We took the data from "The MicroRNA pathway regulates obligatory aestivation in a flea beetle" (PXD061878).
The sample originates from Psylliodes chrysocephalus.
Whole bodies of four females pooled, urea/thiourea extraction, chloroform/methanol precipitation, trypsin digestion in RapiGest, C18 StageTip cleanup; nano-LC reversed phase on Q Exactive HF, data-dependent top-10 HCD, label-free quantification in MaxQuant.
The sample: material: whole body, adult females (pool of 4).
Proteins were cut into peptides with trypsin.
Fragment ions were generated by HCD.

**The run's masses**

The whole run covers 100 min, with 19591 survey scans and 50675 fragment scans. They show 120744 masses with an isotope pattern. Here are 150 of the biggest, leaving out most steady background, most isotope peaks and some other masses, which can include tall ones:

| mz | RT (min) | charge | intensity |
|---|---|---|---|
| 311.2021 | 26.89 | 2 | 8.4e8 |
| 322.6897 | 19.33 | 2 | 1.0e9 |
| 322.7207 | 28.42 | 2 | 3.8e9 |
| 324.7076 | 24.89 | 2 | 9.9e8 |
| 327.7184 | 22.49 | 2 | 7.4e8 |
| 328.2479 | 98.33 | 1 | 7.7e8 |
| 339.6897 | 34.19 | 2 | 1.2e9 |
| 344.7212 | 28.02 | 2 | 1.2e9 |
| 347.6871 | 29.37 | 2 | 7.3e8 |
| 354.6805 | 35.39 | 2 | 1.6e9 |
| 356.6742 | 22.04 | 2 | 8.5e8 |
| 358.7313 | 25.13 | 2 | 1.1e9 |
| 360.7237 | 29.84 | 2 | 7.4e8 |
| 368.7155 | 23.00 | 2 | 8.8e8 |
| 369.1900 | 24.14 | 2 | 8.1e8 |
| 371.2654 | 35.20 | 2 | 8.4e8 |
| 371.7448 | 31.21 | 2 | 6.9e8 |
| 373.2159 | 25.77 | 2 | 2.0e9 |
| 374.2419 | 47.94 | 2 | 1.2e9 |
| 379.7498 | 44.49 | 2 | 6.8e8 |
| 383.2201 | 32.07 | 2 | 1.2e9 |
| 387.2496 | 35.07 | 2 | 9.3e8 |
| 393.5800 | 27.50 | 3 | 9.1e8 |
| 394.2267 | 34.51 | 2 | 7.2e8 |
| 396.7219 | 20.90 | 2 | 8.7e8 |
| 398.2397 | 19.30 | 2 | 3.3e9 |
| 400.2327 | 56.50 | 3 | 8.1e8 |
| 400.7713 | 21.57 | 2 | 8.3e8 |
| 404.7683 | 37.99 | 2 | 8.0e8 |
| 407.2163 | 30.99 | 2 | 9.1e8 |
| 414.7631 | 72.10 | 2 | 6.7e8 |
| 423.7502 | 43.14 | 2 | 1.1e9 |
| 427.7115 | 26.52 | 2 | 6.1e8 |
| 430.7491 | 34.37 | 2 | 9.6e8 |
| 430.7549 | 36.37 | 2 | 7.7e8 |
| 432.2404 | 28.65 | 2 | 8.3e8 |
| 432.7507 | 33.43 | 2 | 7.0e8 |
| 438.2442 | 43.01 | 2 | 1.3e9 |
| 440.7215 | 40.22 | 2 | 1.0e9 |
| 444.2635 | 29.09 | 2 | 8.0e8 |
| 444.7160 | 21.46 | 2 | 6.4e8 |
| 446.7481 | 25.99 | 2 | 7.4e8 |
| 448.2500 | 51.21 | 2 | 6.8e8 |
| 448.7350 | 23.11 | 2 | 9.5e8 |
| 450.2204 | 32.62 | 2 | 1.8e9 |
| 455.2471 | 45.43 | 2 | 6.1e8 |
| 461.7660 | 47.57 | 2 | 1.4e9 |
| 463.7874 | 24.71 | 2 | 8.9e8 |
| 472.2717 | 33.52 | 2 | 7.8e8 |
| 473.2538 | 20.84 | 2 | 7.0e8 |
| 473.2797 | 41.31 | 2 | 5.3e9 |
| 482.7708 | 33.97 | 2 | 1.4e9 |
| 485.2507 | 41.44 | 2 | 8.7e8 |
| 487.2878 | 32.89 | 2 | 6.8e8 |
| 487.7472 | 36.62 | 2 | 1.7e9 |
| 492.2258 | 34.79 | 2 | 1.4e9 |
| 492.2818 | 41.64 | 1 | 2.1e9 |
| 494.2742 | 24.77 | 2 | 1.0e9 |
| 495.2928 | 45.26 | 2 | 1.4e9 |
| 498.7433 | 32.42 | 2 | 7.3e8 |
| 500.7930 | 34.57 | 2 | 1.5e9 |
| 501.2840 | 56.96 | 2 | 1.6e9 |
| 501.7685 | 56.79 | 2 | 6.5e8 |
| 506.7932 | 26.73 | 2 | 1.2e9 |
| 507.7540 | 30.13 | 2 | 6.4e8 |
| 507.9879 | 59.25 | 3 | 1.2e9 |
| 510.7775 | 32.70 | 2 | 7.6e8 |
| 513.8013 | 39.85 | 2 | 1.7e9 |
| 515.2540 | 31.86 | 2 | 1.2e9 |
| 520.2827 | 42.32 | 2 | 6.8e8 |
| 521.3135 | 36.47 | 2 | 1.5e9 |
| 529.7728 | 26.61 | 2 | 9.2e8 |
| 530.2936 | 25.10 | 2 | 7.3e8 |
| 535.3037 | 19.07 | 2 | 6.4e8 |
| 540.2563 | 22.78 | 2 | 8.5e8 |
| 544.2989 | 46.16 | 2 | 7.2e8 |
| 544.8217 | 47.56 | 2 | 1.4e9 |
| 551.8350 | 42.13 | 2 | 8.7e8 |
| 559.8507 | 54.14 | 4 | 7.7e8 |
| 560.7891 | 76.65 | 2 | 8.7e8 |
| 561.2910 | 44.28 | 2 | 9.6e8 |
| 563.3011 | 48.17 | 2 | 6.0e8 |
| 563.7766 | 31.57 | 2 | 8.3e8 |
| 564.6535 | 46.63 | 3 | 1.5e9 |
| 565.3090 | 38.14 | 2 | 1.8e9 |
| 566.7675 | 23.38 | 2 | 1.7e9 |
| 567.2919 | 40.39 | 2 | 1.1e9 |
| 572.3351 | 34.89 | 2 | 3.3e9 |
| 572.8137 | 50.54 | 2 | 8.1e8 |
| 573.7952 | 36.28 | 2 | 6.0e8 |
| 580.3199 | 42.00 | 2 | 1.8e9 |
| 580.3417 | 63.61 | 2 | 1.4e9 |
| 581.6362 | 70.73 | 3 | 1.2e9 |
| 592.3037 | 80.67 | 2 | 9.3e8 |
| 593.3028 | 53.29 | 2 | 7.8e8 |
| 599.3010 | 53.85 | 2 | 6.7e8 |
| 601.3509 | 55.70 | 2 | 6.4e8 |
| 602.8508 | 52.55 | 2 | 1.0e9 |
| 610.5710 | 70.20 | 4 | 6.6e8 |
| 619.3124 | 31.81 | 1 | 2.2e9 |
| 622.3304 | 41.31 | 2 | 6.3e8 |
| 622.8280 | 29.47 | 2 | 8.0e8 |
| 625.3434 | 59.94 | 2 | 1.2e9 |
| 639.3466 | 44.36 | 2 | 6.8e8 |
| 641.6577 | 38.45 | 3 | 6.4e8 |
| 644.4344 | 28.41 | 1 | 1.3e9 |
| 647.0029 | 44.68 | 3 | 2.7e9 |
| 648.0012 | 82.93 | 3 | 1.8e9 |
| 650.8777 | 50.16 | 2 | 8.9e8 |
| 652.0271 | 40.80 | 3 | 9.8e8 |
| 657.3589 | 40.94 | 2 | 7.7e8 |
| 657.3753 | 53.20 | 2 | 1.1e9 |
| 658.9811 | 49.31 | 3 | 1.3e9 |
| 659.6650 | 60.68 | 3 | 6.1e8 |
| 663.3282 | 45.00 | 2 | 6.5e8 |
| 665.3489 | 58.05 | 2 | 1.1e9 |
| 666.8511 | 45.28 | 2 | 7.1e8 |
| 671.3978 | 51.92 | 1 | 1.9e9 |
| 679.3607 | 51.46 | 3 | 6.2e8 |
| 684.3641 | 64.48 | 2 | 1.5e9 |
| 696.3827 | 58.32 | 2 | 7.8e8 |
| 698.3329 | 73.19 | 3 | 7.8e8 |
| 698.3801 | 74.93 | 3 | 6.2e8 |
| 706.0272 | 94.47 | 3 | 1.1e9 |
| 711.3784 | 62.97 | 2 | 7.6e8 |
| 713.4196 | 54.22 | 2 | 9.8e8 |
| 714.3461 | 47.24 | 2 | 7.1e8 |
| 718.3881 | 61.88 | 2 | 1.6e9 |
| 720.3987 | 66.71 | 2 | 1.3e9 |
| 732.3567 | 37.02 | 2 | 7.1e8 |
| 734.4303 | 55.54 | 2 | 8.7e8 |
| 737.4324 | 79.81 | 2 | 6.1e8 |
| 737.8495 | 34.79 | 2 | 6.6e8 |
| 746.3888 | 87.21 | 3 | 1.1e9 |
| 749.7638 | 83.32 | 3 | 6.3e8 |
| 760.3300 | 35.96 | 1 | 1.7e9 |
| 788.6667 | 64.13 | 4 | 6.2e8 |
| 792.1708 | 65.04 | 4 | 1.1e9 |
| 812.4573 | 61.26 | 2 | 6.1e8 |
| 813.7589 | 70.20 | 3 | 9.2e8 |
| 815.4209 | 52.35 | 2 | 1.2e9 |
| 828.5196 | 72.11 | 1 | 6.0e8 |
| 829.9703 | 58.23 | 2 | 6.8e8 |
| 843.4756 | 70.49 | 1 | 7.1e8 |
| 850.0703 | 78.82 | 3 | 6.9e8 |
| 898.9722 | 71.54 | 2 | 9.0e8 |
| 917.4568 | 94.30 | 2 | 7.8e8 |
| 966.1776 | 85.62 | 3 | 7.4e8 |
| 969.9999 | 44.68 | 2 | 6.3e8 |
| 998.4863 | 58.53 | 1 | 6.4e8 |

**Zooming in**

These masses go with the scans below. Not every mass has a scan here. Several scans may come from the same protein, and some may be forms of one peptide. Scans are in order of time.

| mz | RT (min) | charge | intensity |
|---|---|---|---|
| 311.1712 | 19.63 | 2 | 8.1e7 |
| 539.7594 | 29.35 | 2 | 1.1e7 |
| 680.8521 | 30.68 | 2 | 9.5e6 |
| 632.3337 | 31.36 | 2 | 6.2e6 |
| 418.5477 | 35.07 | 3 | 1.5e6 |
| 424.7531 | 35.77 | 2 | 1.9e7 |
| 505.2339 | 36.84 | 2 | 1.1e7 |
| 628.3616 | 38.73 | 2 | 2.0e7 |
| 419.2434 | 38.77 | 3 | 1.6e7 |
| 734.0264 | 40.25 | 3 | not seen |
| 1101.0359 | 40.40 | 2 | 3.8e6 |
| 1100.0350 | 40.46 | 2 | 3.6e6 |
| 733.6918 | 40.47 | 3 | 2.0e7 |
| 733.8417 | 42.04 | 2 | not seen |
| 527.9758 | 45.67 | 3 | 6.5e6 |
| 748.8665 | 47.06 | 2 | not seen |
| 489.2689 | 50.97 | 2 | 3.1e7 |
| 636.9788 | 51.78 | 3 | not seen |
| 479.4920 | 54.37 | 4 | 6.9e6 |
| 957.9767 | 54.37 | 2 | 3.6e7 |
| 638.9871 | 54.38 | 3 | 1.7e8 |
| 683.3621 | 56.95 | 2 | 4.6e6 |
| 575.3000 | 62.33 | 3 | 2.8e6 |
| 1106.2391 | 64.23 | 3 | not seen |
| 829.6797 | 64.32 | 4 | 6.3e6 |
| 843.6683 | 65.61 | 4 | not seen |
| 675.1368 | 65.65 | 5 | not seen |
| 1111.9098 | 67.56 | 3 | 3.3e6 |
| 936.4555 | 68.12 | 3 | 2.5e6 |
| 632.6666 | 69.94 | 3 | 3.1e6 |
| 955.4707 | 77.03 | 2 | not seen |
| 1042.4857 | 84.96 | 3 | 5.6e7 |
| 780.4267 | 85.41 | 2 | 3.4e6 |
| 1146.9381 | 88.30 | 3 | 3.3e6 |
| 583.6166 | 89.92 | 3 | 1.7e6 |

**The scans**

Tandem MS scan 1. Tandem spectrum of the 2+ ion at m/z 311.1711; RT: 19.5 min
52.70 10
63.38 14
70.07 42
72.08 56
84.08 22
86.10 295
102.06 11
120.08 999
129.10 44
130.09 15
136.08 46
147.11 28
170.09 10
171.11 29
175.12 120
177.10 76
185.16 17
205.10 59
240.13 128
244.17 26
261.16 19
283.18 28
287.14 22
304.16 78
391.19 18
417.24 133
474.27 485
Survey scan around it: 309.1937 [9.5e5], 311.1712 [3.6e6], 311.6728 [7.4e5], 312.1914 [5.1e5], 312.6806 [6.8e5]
Ions assigned:
147.11  y1
261.16  y3
417.24  y5
474.27  y6
205.10  b2
129.10  y1-H2O
130.09  y1-NH3
177.10  a2
72.08  immonium V
84.08  immonium K-NH3
120.08  immonium F
Candidate peptides:
* FGGVGGK [leaning]

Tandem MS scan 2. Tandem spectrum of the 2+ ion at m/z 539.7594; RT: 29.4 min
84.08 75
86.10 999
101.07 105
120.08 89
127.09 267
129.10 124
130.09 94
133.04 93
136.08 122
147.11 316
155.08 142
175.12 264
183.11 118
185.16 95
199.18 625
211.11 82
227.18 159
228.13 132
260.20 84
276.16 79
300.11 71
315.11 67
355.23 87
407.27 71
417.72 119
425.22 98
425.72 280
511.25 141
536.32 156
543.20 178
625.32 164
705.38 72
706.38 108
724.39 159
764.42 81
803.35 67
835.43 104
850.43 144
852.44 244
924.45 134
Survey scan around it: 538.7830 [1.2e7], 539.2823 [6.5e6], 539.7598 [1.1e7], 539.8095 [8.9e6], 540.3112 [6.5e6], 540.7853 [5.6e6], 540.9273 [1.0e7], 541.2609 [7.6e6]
Ions assigned:
175.12  y1
276.16  y2
536.32  y4
300.11  b2
543.20  b4
803.35  b6
86.10  immonium L/I
101.07  immonium Q
120.08  immonium F
Candidate peptides:
* C(pyrocam)RQDFLTR [tentative]

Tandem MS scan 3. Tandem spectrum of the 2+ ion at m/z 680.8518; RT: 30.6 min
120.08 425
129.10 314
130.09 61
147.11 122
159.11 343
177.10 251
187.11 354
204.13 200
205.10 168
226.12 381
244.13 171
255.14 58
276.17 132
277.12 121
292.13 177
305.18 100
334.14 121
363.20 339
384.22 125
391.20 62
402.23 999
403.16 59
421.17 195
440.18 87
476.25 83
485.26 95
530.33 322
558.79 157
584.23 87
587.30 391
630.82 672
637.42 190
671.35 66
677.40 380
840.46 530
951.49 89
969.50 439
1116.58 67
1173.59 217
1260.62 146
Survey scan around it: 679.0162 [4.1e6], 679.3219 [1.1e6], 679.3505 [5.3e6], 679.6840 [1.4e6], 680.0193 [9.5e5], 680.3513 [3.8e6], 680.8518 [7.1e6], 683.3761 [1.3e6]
Ions assigned:
147.11  y1
204.13  y2
305.18  y3
402.23  y4
530.33  y5
677.40  y6
840.46  y7
969.50  y8
485.26  y8²⁺
1116.58  y9
558.79  y9²⁺
1173.59  y10
587.30  y10²⁺
1260.62  y11
630.82  y11²⁺
187.11  b2
244.13  b3
391.20  b4
129.10  y1-H2O
130.09  y1-NH3
384.22  y4-H2O
951.49  y8-H2O
476.25  y8-H2O²⁺
226.12  b3-H2O
159.11  a2
363.20  a4
671.35  prec-H2O²⁺
177.10  GF-CO internal
205.10  GF internal
276.17  FK internal
277.12  FE internal
292.13  SGF internal
334.14  GFE internal
421.17  SGFE internal
440.18  FEY internal
120.08  immonium F
Candidate peptides:
* VSGFEYFKPTGK at M+1 [confident]

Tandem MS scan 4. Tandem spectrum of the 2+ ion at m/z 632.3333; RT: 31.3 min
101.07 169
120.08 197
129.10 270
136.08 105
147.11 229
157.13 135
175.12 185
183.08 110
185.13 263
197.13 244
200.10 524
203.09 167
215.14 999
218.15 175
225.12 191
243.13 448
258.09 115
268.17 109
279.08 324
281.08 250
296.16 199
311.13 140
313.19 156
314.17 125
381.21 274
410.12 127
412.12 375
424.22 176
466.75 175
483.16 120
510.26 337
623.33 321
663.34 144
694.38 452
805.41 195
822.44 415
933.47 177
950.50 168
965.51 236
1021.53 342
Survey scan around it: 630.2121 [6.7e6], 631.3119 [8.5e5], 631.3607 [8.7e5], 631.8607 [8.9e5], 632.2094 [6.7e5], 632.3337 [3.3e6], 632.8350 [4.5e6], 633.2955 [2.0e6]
Ions assigned:
147.11  y1
218.15  y2
381.21  y3
510.26  y4
623.33  y5
694.38  y6
822.44  y7
950.50  y8
1021.53  y9
243.13  b2
314.17  b3
129.10  y1-H2O
805.41  y7-NH3
933.47  y8-NH3
466.75  y8-H2O²⁺
225.12  b2-H2O
296.16  b3-H2O
424.22  b4-H2O
215.14  a2
157.13  LA-CO internal
185.13  LA internal
200.10  AQ internal
313.19  LAQ internal
101.07  immonium Q
136.08  immonium Y
Candidate peptides:
* ELAQQAIEYAK [confident]

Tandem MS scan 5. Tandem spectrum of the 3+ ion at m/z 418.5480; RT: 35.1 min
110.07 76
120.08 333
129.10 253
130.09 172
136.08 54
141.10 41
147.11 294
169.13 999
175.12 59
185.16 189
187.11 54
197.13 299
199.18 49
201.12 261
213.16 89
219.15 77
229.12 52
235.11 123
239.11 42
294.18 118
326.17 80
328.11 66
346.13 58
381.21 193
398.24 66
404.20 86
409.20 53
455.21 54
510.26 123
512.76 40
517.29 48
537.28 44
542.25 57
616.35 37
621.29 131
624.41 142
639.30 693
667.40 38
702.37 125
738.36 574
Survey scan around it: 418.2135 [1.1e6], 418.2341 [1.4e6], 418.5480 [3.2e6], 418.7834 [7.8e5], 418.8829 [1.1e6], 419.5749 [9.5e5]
Ions assigned:
147.11  y1
129.10  y1-H2O
130.09  y1-NH3
235.11  a2
110.07  immonium H
120.08  immonium F
136.08  immonium Y
Candidate peptides:
* DFTHVETYIK at M+1 [tentative]

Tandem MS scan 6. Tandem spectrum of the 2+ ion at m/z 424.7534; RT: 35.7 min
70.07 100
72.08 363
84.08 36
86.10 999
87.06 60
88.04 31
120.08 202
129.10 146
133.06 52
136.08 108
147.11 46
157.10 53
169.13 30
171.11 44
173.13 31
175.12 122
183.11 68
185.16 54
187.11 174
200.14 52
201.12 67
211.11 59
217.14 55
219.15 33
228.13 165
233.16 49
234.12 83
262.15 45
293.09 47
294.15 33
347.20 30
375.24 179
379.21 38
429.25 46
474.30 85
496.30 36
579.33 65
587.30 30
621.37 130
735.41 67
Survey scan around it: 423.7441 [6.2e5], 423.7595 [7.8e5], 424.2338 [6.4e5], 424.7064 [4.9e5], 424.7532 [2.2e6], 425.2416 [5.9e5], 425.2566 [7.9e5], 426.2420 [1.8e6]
Ions assigned:
175.12  y1
262.15  y2
375.24  y3
474.30  y4
621.37  y5
735.41  y6
228.13  b2
211.11  b2-NH3
200.14  a2
347.20  a3
173.13  LS-CO internal
183.11  LS-H2O internal
201.12  LS internal
72.08  immonium V
86.10  immonium L/I
87.06  immonium N
120.08  immonium F
Candidate peptides:
* INFVLSR [fairly confident]

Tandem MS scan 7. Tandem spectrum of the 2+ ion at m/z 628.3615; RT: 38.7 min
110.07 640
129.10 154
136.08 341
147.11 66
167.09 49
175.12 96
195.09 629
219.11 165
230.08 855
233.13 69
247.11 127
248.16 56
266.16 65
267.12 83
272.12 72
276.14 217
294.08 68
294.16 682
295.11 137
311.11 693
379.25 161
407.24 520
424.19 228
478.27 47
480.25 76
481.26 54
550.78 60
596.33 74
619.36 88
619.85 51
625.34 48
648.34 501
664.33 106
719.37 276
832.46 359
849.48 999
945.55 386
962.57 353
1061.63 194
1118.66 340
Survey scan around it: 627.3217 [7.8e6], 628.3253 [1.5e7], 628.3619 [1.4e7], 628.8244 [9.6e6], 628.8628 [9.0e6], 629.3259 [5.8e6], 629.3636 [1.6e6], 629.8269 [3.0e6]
Ions assigned:
175.12  y1
849.48  y7
962.57  y8
1061.63  y9
1118.66  y10
195.09  b2
294.16  b3
407.24  b4
832.46  y7-NH3
945.55  y8-NH3
276.14  b3-H2O
167.09  a2
266.16  a3
379.25  a4
619.85  prec-NH3²⁺
110.07  immonium H
136.08  immonium Y
Candidate peptides:
* HGVIPLSTYLR [confident]
Likely also present: YM(ox)ILAPATMTK/2 at m/z 628.33, with y1 147.11, y2 248.16, b2 311.11, b3 424.19, y4 480.25, y6 648.34, y7 719.37

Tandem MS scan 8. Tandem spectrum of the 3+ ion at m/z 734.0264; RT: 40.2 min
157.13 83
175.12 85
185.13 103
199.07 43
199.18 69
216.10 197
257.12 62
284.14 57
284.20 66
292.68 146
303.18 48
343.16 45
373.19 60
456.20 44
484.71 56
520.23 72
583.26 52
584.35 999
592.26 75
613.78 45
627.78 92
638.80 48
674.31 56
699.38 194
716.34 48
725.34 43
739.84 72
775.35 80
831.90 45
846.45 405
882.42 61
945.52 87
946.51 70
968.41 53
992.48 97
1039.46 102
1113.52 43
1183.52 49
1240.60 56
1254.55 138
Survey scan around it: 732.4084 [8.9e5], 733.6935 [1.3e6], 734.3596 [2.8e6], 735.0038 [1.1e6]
Ions assigned:
175.12  y1
303.18  y2
584.35  y5
292.68  y5²⁺
699.38  y6
846.45  y7
945.52  y8
992.48  y19²⁺
216.10  b2
725.34  b6
1183.52  b12
592.26  b12²⁺
1254.55  b13
627.78  b13²⁺
199.07  b2-NH3
583.26  b12-H2O²⁺
157.13  AI-CO internal
185.13  AI internal
373.19  PFQ internal
Candidate peptides:
* TNPFQHASGEGGAVFDPAIQR at M+1 [fairly confident]

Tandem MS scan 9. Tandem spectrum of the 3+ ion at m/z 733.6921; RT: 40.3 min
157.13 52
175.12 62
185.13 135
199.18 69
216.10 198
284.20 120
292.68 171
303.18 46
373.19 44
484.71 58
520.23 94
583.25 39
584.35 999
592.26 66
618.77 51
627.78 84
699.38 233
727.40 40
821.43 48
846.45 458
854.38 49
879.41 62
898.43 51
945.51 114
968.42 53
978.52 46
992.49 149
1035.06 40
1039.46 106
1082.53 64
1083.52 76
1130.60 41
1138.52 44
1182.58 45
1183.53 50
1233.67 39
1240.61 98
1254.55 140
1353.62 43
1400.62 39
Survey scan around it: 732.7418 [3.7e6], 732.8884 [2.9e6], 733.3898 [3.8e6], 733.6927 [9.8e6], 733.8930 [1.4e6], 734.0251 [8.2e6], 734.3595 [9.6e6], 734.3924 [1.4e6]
Ions assigned:
175.12  y1
303.18  y2
584.35  y5
292.68  y5²⁺
699.38  y6
846.45  y7
945.51  y8
1130.60  y11
992.49  y19²⁺
216.10  b2
592.26  b12²⁺
1254.55  b13
627.78  b13²⁺
1353.62  b14
583.25  b12-H2O²⁺
618.77  b13-H2O²⁺
157.13  AI-CO internal
185.13  AI internal
373.19  PFQ internal
Candidate peptides:
* TNPFQHASGEGGAVFDPAIQR [fairly confident]

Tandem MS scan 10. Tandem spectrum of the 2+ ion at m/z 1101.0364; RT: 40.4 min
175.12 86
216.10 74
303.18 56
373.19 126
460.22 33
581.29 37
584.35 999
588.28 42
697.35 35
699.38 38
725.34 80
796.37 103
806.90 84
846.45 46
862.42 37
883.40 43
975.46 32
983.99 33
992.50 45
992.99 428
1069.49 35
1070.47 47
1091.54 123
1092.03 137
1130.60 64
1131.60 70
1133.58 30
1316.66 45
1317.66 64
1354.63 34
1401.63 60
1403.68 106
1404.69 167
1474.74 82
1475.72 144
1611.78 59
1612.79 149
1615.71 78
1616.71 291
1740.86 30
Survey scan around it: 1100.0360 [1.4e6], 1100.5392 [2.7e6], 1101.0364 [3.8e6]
Ions assigned:
175.12  y1
303.18  y2
584.35  y5
699.38  y6
846.45  y7
1130.60  y11
1316.66  y13
1403.68  y14
1611.78  y16
216.10  b2
460.22  b4
588.28  b5
725.34  b6
796.37  b7
883.40  b8
1615.71  b16
373.19  PFQ internal
581.29  PFQHA internal
1131.60  y11 iso1
1317.66  y13 iso1
1404.69  y14 iso1
1612.79  y16 iso1
1616.71  b16 iso1
Candidate peptides:
* TNPFQHASGEGGAVFDPAIQR at M+2 [confident]

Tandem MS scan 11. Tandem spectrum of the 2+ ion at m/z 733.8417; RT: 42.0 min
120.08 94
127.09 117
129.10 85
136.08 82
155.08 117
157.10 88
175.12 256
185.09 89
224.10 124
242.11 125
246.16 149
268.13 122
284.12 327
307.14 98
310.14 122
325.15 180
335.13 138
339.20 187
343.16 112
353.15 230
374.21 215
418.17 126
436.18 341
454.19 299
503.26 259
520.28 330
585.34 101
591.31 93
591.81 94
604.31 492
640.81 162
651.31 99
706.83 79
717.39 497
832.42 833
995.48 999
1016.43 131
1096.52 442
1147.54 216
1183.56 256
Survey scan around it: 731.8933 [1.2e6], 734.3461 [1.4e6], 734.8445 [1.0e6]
Ions assigned:
175.12  y1
246.16  y2
374.21  y3
503.26  y4
604.31  y5
717.39  y6
832.42  y7
995.48  y8
1096.52  y9
1183.56  y10
640.81  y11²⁺
284.12  b3
353.15  b4-H2O
454.19  b5-H2O
127.09  GP-CO internal
155.08  GP internal
157.10  PS-CO internal
185.09  PS internal
224.10  GPS-H2O internal
242.11  GPS internal
343.16  GPST internal
136.08  immonium Y
Candidate peptides:
* (ac)-SGPSTYDLTEQAR [confident]

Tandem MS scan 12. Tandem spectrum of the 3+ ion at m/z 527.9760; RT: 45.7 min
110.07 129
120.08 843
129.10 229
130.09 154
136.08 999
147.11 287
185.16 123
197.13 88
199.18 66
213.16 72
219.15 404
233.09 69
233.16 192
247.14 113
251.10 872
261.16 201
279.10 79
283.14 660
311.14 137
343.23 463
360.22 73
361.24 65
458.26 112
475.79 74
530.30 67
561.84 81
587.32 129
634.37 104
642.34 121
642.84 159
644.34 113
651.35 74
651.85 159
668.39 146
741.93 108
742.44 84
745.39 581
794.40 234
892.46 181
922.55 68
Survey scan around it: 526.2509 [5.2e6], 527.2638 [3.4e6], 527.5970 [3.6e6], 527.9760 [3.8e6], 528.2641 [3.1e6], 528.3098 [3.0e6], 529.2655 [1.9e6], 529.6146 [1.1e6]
Ions assigned:
147.11  y1
261.16  y2
360.22  y3
475.79  y9²⁺
561.84  y11²⁺
668.39  y13²⁺
741.93  y14²⁺
247.14  b2
129.10  y1-H2O
130.09  y1-NH3
219.15  a2
110.07  immonium H
120.08  immonium F
Candidate peptides:
* VFNVTAHALGVIVNK [confident]

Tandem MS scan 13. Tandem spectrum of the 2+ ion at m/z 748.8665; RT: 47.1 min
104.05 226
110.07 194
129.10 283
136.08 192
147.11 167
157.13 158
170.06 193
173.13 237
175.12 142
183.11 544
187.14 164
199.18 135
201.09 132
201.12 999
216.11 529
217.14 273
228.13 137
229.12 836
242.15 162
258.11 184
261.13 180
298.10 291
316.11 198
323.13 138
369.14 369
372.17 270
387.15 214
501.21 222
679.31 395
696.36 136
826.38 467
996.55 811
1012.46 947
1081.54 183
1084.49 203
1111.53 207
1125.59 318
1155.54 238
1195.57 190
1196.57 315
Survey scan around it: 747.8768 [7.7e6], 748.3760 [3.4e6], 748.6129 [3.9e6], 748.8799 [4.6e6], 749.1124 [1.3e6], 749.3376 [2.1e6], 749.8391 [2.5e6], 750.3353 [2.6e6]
Ions assigned:
147.11  y1
696.36  y6
1084.49  y9
1155.54  y10
229.12  b2
129.10  y1-H2O
201.12  a2
136.08  immonium Y
Candidate peptides:
* VEIADC(cam)LSVAYEK [fairly confident]
Likely also present: EGEAVWFGC(cam)EVSK/2 at m/z 749.34, with b3 316.11, b4 387.15, y6 679.31, y7 826.38, y8 1012.46, y9 1111.53

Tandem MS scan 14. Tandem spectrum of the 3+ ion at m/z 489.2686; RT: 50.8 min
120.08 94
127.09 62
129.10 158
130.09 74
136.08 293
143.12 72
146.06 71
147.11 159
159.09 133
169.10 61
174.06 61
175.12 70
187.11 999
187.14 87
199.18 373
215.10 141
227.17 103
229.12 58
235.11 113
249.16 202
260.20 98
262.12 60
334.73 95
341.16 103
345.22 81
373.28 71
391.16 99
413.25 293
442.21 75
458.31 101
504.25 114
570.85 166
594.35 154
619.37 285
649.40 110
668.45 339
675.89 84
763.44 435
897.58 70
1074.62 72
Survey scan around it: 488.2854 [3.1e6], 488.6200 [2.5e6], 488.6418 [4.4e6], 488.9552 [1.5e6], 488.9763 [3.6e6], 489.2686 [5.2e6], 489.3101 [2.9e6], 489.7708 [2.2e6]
Ions assigned:
147.11  y1
1074.62  y9
391.16  b3
504.25  b4
129.10  y1-H2O
130.09  y1-NH3
120.08  immonium F
Candidate peptides:
* QDFLTRVKSNEK at M+1 [tentative]
* LIQNQFMAM(ox)LLK [doubtful]
More than one peptide fits the precursor and some of the fragments.

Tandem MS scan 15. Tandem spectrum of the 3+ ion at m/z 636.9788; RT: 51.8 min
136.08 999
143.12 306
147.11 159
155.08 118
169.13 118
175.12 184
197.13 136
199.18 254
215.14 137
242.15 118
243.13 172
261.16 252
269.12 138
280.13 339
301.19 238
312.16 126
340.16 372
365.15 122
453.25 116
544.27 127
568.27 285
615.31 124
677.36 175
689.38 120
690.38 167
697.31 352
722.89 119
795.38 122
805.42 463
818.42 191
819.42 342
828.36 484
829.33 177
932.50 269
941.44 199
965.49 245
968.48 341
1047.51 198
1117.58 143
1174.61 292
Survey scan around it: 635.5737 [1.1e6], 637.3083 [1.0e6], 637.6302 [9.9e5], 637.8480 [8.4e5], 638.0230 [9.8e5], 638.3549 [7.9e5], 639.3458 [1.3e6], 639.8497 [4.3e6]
Ions assigned:
147.11  y1
261.16  y2
568.27  y5
697.31  y6
828.36  y7
941.44  y8
677.36  b6
805.42  b7
968.48  b8
215.14  IE-CO internal
243.13  IE internal
365.15  SYN internal
136.08  immonium Y
Candidate peptides:
* HPLSIEQYLMEGSYNK [confident]

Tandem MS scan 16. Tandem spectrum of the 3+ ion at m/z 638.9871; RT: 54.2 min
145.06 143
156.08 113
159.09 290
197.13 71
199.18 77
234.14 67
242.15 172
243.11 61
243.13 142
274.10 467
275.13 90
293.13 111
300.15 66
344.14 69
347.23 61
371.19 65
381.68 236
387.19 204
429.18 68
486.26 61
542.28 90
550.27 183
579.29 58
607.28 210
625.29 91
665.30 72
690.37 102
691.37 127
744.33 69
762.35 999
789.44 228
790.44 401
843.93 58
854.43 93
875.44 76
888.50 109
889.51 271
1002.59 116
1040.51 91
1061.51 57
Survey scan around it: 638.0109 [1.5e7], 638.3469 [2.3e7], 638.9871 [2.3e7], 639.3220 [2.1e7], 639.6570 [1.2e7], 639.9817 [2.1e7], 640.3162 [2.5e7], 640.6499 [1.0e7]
Ions assigned:
156.08  y1
293.13  y2
550.27  y5
665.30  y6
762.35  y7
381.68  y7²⁺
875.44  y8
1061.51  y9
242.15  b3
371.19  b4
854.43  b10
1040.51  b11
275.13  y2-H2O
744.33  y7-H2O
243.11  GGQ internal
243.13  LE internal
274.10  DTG internal
300.15  LEG internal
607.28  PDTGVH internal
159.09  immonium W
Candidate peptides:
* GALEGALGGQWIPDTGVHH [confident]

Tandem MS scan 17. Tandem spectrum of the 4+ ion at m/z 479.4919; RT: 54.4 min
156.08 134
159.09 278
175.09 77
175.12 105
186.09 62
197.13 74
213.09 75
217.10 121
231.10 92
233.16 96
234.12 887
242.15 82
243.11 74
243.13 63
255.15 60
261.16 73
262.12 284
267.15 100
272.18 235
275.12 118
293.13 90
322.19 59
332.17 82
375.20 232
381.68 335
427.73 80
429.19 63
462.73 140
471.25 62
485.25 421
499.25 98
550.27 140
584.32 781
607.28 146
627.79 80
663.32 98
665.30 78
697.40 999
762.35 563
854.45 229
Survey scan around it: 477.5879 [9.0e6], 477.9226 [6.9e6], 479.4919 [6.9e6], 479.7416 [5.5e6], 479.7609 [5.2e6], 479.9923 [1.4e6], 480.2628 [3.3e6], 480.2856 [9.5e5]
Same neutral mass as scan 16, at another charge and at about the same time. Recurring here: that scan's b3, y1, y2, y5, y6, y7 and y7²⁺.
Ions assigned:
156.08  y1
293.13  y2
550.27  y5
665.30  y6
762.35  y7
381.68  y7²⁺
242.15  b3
499.25  b6
275.12  y2-H2O
243.11  GGQ internal
429.19  GGQW internal
607.28  PDTGVH internal
159.09  immonium W
Candidate peptides:
* GALEGALGGQWIPDTGVHH [fairly confident]
Likely also present: NFLVYFR/2 at m/z 479.76, with y1 175.12, b2 262.12, y2 322.19, b3 375.20, y3 485.25, y4 584.32, y5 697.40

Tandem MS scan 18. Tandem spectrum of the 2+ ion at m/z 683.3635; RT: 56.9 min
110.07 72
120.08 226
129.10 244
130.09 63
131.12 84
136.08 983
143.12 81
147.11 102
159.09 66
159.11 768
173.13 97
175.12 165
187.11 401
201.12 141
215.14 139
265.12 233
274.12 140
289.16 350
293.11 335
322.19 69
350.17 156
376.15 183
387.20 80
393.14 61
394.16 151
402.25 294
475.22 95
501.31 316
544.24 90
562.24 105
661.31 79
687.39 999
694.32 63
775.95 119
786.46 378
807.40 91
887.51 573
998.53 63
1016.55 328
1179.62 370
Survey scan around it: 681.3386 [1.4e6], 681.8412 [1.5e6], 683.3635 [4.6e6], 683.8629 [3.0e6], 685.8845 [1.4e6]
Ions assigned:
175.12  y1
289.16  y3
402.25  y4
501.31  y5
687.39  y6
786.46  y7
887.51  y8
1016.55  y9
1179.62  y10
187.11  b2
350.17  b3
998.53  y9-H2O
562.24  b5-H2O
661.31  b6-H2O
159.11  a2
173.13  TV-CO internal
201.12  TV internal
265.12  YE-CO internal
293.11  YE internal
376.15  YET-H2O internal
387.20  TVW internal
394.16  YET internal
136.08  immonium Y
159.09  immonium W
Candidate peptides:
* SVYETVWVIGGR [confident]

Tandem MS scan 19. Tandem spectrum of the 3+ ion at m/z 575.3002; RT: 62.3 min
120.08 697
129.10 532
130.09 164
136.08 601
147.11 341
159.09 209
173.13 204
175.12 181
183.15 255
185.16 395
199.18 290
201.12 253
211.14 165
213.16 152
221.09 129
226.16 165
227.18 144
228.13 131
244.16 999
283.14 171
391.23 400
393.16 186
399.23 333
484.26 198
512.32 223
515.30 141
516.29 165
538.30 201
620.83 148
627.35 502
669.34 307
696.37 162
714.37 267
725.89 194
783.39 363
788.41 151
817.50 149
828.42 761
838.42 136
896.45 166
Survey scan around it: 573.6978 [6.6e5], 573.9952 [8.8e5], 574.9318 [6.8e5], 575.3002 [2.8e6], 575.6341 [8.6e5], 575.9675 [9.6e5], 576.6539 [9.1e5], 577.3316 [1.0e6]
Ions assigned:
147.11  y1
244.16  y2
391.23  y3
538.30  y4
669.34  y5
783.39  y6
399.23  b3
512.32  b4
627.35  b5
714.37  b6
828.42  b7
129.10  y1-H2O
130.09  y1-NH3
226.16  y2-H2O
696.37  b6-H2O
228.13  NL internal
393.16  NMF internal
120.08  immonium F
Candidate peptides:
* RLELDSNLNMFFPK [confident]

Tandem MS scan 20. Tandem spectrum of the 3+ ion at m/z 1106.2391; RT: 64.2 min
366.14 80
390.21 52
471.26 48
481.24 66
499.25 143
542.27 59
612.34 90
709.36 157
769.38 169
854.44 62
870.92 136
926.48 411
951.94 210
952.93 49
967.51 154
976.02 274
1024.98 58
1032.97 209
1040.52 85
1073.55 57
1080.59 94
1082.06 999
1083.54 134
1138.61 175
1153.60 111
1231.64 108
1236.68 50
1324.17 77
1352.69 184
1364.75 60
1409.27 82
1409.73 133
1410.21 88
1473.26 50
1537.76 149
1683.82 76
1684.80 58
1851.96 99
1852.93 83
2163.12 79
Ions assigned: no assignments
Candidate peptides: not identified

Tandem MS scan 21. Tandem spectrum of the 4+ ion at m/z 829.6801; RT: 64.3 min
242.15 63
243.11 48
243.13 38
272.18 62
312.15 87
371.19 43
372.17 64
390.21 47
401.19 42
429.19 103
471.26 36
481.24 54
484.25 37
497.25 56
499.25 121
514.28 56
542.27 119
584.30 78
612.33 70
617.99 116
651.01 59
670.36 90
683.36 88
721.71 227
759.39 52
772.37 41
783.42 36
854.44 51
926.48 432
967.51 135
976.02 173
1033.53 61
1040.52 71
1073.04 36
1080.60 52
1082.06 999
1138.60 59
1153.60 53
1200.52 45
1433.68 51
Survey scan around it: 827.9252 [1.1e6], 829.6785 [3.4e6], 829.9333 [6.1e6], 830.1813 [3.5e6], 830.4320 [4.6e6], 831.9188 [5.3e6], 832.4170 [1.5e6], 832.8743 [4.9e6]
Ions assigned:
390.21  y4
584.30  y6
683.36  y7
967.51  y11
484.25  y11²⁺
1080.60  y12
926.48  y21²⁺
617.99  y21³⁺
976.02  y22²⁺
651.01  y22³⁺
1033.53  y23²⁺
1082.06  y24²⁺
721.71  y24³⁺
1138.60  y25²⁺
759.39  y25³⁺
242.15  b3
371.19  b4
499.25  b6
612.33  b7
854.44  b10
1040.52  b11
1153.60  b12
1073.04  y24-H2O²⁺
481.24  b6-H2O
471.26  a6
243.11  GGQ internal
243.13  LE internal
312.15  PDV internal
372.17  GQW internal
429.19  GGQW internal
Candidate peptides:
* GALEGALGGQWIPDVPVD(-h2o)GHGAGVIGGGIVGHGSAR [doubtful]

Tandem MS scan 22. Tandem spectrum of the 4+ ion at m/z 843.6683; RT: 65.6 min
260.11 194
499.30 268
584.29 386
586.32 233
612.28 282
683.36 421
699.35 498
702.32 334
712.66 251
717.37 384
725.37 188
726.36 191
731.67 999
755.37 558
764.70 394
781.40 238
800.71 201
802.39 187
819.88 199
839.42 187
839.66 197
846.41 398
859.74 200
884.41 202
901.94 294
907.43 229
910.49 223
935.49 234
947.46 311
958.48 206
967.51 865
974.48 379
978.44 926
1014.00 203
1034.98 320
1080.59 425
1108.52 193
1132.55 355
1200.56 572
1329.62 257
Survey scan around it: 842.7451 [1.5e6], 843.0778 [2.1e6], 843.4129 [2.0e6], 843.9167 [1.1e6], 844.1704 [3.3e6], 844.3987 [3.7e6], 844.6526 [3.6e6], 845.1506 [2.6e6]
Ions assigned:
584.29  y6
683.36  y7
910.49  y10
967.51  y11
1080.59  y12
935.49  y21²⁺
839.42  prec-NH3⁴⁺
Candidate peptides:
* GALEGALGGQWIPDVPVDGHGAGVIGGGIVGHGSAR + a calcium ion in place of two protons (+37.947 Da) (site open) [tentative]

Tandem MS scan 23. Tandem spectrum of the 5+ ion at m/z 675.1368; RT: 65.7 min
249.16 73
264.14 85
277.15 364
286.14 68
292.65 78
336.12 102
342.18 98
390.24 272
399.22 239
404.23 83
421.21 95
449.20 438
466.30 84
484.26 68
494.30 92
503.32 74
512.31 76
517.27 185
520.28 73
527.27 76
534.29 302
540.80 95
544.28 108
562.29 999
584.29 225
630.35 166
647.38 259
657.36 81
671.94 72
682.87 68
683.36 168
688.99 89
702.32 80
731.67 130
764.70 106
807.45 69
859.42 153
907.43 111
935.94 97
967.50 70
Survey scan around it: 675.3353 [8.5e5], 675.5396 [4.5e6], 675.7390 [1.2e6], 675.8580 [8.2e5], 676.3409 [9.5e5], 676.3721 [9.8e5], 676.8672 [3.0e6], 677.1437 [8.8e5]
Ions assigned:
527.27  y5
264.14  y5²⁺
584.29  y6
292.65  y6²⁺
683.36  y7
342.18  y7²⁺
967.50  y11
484.26  y11²⁺
540.80  y12²⁺
682.87  y16²⁺
520.28  y18³⁺
Candidate peptides:
* GALEGALGGQWIPDVPVDGHGAGVIGGGIVGHGSAR + a calcium ion in place of two protons (+37.947 Da) (site open) [tentative]

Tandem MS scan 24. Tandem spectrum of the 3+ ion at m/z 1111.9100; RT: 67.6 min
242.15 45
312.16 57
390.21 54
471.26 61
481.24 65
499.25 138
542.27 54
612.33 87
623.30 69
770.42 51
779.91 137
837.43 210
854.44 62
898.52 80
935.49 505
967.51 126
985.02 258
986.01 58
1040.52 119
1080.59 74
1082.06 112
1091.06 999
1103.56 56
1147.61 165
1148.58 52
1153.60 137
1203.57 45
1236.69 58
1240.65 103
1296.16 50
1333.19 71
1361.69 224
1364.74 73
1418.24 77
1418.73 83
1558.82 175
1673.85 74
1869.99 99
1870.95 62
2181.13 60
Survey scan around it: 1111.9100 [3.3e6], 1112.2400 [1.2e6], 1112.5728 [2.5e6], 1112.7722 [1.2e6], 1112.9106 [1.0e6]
Ions assigned:
390.21  y4
967.51  y11
1080.59  y12
1236.69  y14
1364.74  y16
1558.82  y18
779.91  y18²⁺
1673.85  y19
837.43  y19²⁺
1869.99  y21
935.49  y21²⁺
985.02  y22²⁺
2181.13  y24
1091.06  y24²⁺
1147.61  y25²⁺
1240.65  y26²⁺
1333.19  y28²⁺
1361.69  y29²⁺
1418.24  y30²⁺
242.15  b3
499.25  b6
612.33  b7
854.44  b10
1040.52  b11
1153.60  b12
1082.06  y24-H2O²⁺
1296.16  y27-NH3²⁺
481.24  b6-H2O
471.26  a6
312.16  PDV internal
623.30  PDVPVD internal
Candidate peptides:
* GALEGALGGQWIPDVPVDGHGAGVIGGGIVGHGSAR [fairly confident]

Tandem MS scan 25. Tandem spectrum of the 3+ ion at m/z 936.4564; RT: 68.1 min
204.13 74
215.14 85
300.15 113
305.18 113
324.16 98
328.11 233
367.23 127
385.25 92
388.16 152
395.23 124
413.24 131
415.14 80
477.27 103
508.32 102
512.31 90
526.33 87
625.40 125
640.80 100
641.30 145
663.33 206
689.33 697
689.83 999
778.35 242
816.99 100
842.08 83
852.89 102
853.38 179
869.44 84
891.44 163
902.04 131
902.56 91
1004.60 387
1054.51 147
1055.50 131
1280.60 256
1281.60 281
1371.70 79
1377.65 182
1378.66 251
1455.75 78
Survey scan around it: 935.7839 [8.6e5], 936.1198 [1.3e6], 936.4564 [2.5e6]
Ions assigned:
204.13  y2
305.18  y3
477.27  y5
663.33  y7
778.35  y8
891.44  y9
1054.51  y10
1280.60  y12
640.80  y12²⁺
1377.65  y13
689.33  y13²⁺
852.89  y16²⁺
1281.60  y25²⁺
300.15  b3
413.24  b4
526.33  b5
625.40  b6
395.23  b4-H2O
508.32  b5-H2O
215.14  a2
385.25  a4
324.16  PPE internal
328.11  PDD internal
415.14  SPDD internal
641.30  y12²⁺ iso1
689.83  y13²⁺ iso1
1378.66  y13 iso1
Candidate peptides:
* ELGILVSTEASPDDPPEYIDGEATTGK at M+3 [confident]

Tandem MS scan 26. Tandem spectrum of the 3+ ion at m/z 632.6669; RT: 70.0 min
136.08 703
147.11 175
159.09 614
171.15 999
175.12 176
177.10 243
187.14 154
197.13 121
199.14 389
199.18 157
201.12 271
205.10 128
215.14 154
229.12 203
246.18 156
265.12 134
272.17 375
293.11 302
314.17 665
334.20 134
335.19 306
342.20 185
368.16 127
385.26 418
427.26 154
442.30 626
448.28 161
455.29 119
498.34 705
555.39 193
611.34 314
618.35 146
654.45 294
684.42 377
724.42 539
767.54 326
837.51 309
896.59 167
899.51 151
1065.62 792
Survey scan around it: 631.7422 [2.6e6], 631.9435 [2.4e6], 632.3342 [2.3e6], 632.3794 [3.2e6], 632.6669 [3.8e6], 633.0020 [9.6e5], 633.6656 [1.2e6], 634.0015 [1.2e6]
Ions assigned:
175.12  y1
272.17  y2
385.26  y3
498.34  y4
684.42  y5
899.51  y8
334.20  y5-NH3²⁺
159.09  immonium W
Candidate peptides:
* ETELWHSLGSAWLIPR at M+1 [fairly confident]

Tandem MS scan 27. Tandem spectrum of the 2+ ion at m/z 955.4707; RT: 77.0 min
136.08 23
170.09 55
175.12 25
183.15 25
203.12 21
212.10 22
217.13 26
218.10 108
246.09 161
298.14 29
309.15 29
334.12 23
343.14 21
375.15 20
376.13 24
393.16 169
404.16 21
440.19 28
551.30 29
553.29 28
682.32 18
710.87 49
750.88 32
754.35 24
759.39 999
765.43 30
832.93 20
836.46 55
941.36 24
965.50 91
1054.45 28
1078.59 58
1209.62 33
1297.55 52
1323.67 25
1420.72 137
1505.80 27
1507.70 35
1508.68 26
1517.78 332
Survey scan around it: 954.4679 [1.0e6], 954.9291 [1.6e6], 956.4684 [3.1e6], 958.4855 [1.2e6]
Ions assigned:
175.12  y1
551.30  y4
765.43  y6
836.46  y7
965.50  y8
1078.59  y9
1209.62  y10
1323.67  y11
1420.72  y12
710.87  y12²⁺
1517.78  y13
759.39  y13²⁺
832.93  y14²⁺
246.09  b2
393.16  b3
750.88  y13-NH3²⁺
375.15  b3-H2O
376.13  b3-NH3
218.10  a2
212.10  PN internal
309.15  PPN internal
343.14  PNM internal
440.19  PPNM internal
682.32  PPNMIE internal
Candidate peptides:
* NMFPPNMIEATIFQTR [confident]

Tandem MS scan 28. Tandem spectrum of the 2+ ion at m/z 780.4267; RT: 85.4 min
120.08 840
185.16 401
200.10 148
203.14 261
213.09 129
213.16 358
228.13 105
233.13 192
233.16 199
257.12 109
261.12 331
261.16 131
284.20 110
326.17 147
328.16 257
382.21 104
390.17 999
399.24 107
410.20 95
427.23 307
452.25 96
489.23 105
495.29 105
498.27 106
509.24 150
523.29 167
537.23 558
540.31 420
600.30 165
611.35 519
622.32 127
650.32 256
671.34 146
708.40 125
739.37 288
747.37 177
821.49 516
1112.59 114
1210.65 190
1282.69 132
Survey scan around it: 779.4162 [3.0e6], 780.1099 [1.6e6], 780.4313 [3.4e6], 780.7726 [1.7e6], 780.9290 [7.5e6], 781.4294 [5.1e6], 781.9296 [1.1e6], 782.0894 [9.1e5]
Ions assigned:
203.14  y2
739.37  y6
200.10  b3
328.16  b4
427.23  b5
540.31  b6
611.35  b7
708.40  b8
821.49  b9
1210.65  b12
523.29  b6-NH3
185.16  VL-CO internal
213.16  VL internal
228.13  QV internal
233.13  PY-CO internal
233.16  FI-CO internal
257.12  GAQ internal
261.12  PY internal
261.16  FI internal
284.20  VLA internal
390.17  PYE internal
537.23  PYEF internal
600.30  PIPYE internal
650.32  PYEFI internal
747.37  PIPYEF internal
120.08  immonium F
Candidate peptides:
* AGAQVLAPIPYEFIA [confident]

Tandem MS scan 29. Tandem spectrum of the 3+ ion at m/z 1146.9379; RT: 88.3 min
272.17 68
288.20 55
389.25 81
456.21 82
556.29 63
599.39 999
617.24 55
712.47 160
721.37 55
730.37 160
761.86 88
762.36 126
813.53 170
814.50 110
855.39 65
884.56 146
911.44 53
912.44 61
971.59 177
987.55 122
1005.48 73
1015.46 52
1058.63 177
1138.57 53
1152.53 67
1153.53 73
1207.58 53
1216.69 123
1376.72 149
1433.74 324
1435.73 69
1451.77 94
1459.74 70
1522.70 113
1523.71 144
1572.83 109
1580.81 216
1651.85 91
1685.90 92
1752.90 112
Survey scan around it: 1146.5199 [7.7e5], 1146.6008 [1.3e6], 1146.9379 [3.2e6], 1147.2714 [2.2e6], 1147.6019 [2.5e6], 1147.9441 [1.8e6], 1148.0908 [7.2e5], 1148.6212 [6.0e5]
Ions assigned:
288.20  y2
389.25  y3
599.39  y5
712.47  y6
813.53  y7
884.56  y8
971.59  y9
1058.63  y10
1216.69  y12
1376.72  y13
1433.74  y14
1580.81  y15
1651.85  y16
1752.90  y17
1459.74  b13
730.37  b13²⁺
1572.83  b14
1685.90  b15
721.37  b13-H2O²⁺
1138.57  b21-NH3²⁺
Candidate peptides:
* KNPITFINNMSQAIITAFGC(cam)ASSSATLPLTIR at M+1 [confident]

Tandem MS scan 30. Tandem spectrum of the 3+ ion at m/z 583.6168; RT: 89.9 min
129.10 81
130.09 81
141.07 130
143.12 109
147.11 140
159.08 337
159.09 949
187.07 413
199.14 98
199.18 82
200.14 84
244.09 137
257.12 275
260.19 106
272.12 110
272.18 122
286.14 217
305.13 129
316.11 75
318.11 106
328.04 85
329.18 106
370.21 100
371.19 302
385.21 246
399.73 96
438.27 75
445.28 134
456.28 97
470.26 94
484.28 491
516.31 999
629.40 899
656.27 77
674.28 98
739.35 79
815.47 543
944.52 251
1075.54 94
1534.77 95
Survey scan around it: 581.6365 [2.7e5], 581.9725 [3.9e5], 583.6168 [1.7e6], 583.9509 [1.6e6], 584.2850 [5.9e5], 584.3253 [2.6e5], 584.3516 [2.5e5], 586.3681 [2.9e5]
Ions assigned:
147.11  y1
260.19  y2
445.28  y4
516.31  y5
629.40  y6
815.47  y7
944.52  y8
1075.54  y9
187.07  b2
244.09  b3
674.28  b7
129.10  y1-H2O
130.09  y1-NH3
399.73  y7-NH3²⁺
656.27  b7-H2O
159.08  a2
257.12  ANA internal
286.14  GLD internal
318.11  DMA internal
370.21  LANA internal
159.09  immonium W
Candidate peptides:
* GEGLDMAMEWLANALK [confident]

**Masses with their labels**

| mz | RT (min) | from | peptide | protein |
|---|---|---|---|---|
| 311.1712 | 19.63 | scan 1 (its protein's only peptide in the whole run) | FGGVGGK (uncertain) | GTP-binding protein 10 (A0A9P0CJG3), if the peptide is right (rests on one peptide) |
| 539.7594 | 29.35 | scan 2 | C(pyrocam)RQDFLTR (uncertain) | Large ribosomal subunit protein eL21 (A0A9P0G1U1), if the peptide is right |
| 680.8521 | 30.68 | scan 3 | VSGFEYFKPTGK at M+1 | NADH dehydrogenase [ubiquinone] 1 beta subcomplex subunit 4 (A0A9P0CWG0) |
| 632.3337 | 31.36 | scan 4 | ELAQQAIEYAK | 26S proteasome non-ATPase regulatory subunit 8 (A0A9P0G6P7) |
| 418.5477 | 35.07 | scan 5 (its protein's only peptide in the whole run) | DFTHVETYIK at M+1 (uncertain) | Mitochondrial ribosomal protein S17 (A0A9P0D5M5), if the peptide is right (rests on one peptide) |
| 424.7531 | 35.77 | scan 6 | INFVLSR | dihydrofolate reductase (A0A9P0CPS8) |
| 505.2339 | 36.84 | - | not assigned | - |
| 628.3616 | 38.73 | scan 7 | HGVIPLSTYLR | Large ribosomal subunit protein eL21 (A0A9P0G1U1) |
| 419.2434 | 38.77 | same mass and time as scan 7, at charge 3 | HGVIPLSTYLR | Large ribosomal subunit protein eL21 (A0A9P0G1U1) |
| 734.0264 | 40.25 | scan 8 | TNPFQHASGEGGAVFDPAIQR at M+1 | NADH dehydrogenase [ubiquinone] 1 beta subcomplex subunit 4 (A0A9P0CWG0) |
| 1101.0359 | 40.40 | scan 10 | TNPFQHASGEGGAVFDPAIQR at M+2 | NADH dehydrogenase [ubiquinone] 1 beta subcomplex subunit 4 (A0A9P0CWG0) |
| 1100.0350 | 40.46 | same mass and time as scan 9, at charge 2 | TNPFQHASGEGGAVFDPAIQR | NADH dehydrogenase [ubiquinone] 1 beta subcomplex subunit 4 (A0A9P0CWG0) |
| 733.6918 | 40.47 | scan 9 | TNPFQHASGEGGAVFDPAIQR | NADH dehydrogenase [ubiquinone] 1 beta subcomplex subunit 4 (A0A9P0CWG0) |
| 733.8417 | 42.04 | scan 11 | (ac)-SGPSTYDLTEQAR | NADH dehydrogenase [ubiquinone] 1 beta subcomplex subunit 4 (A0A9P0CWG0) |
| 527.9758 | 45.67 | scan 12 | VFNVTAHALGVIVNK | Large ribosomal subunit protein eL21 (A0A9P0G1U1) |
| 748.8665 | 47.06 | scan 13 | VEIADC(cam)LSVAYEK | 26S proteasome non-ATPase regulatory subunit 8 (A0A9P0G6P7) |
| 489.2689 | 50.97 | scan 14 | QDFLTRVKSNEK at M+1 (only a guess) | Large ribosomal subunit protein eL21 (A0A9P0G1U1), if the peptide is right |
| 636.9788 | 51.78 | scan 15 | HPLSIEQYLMEGSYNK | 26S proteasome non-ATPase regulatory subunit 8 (A0A9P0G6P7) |
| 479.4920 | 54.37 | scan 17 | GALEGALGGQWIPDTGVHH | Uncharacterized protein (A0A9P0G8D1) |
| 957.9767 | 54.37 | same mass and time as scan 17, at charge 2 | GALEGALGGQWIPDTGVHH | Uncharacterized protein (A0A9P0G8D1) |
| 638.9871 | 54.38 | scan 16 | GALEGALGGQWIPDTGVHH | Uncharacterized protein (A0A9P0G8D1) |
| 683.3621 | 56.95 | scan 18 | SVYETVWVIGGR | dihydrofolate reductase (A0A9P0CPS8) |
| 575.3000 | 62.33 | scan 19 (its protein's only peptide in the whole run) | RLELDSNLNMFFPK | Mitochondrial ribosomal protein S17 (A0A9P0D5M5) (rests on one peptide) |
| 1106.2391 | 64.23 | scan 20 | not assigned | - |
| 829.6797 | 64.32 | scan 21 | GALEGALGGQWIPDVPVD(-h2o)GHGAGVIGGGIVGHGSAR (only a guess) | Uncharacterized protein (A0A9P0G8D1), if the peptide is right |
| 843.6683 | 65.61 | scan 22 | GALEGALGGQWIPDVPVDGHGAGVIGGGIVGHGSAR plus a calcium ion in place of two protons (+37.947 Da), site not determined (only a guess) | Uncharacterized protein (A0A9P0G8D1), if the peptide is right |
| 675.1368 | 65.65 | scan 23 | GALEGALGGQWIPDVPVDGHGAGVIGGGIVGHGSAR + a calcium ion in place of two protons (+37.947 Da) (site open) (only a guess) | Uncharacterized protein (A0A9P0G8D1), if the peptide is right |
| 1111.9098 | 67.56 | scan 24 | GALEGALGGQWIPDVPVDGHGAGVIGGGIVGHGSAR | Uncharacterized protein (A0A9P0G8D1) |
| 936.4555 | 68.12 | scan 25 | ELGILVSTEASPDDPPEYIDGEATTGK at M+3 | Amino acid transporter (A0A9P0DFJ9) |
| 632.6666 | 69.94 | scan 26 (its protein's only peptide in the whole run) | ETELWHSLGSAWLIPR at M+1 | SH3 domain-containing protein (A0A9P0G8B5) (rests on one peptide) |
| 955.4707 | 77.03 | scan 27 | NMFPPNMIEATIFQTR | Amino acid transporter (A0A9P0DFJ9) |
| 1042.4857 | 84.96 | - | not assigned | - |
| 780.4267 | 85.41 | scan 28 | AGAQVLAPIPYEFIA | Large ribosomal subunit protein eL21 (A0A9P0G1U1) |
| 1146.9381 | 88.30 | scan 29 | KNPITFINNMSQAIITAFGC(cam)ASSSATLPLTIR at M+1 | Amino acid transporter (A0A9P0DFJ9) |
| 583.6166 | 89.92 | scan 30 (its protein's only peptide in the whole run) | GEGLDMAMEWLANALK | ADP-ribosylation factor-like protein 1 (A0A9P0CS04) (rests on one peptide) |

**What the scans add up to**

- Scans 3, 8, 9, 10 and 11: 3 peptides of NADH dehydrogenase [ubiquinone] 1 beta subcomplex subunit 4 (PSYICH_LOCUS10066, A0A9P0CWG0). These scans cover residues 2-14, 36-56 and 62-73 of its 119 residues.
- Scans 4, 13 and 15: 3 peptides of 26S proteasome non-ATPase regulatory subunit 8 (PSYICH_LOCUS3284, A0A9P0G6P7). These scans cover residues 144-159, 185-197 and 251-261 of its 267 residues.
- Scans 6 and 18: 2 peptides of dihydrofolate reductase (PSYICH_LOCUS3106, A0A9P0CPS8). These scans cover residues 71-77 and 108-119 of its 188 residues.
- Scans 7, 12 and 28: 3 peptides of Large ribosomal subunit protein eL21 (PSYICH_LOCUS839, A0A9P0G1U1). These scans cover residues 22-32, 64-78 and 145-159 of its 159 residues. Scans 2 and 14 may belong here too.
- Scans 16, 17 and 24: 2 peptides of Uncharacterized protein (PSYICH_LOCUS2887, A0A9P0G8D1). These scans cover residues 31-66 and 155-173 of its 173 residues. Scans 21, 22 and 23 may belong here too.
- Scans 25, 27 and 29: 3 peptides of Amino acid transporter (PSYICH_LOCUS15318, A0A9P0DFJ9). These scans cover residues 161-176, 305-336 and 463-489 of its 501 residues.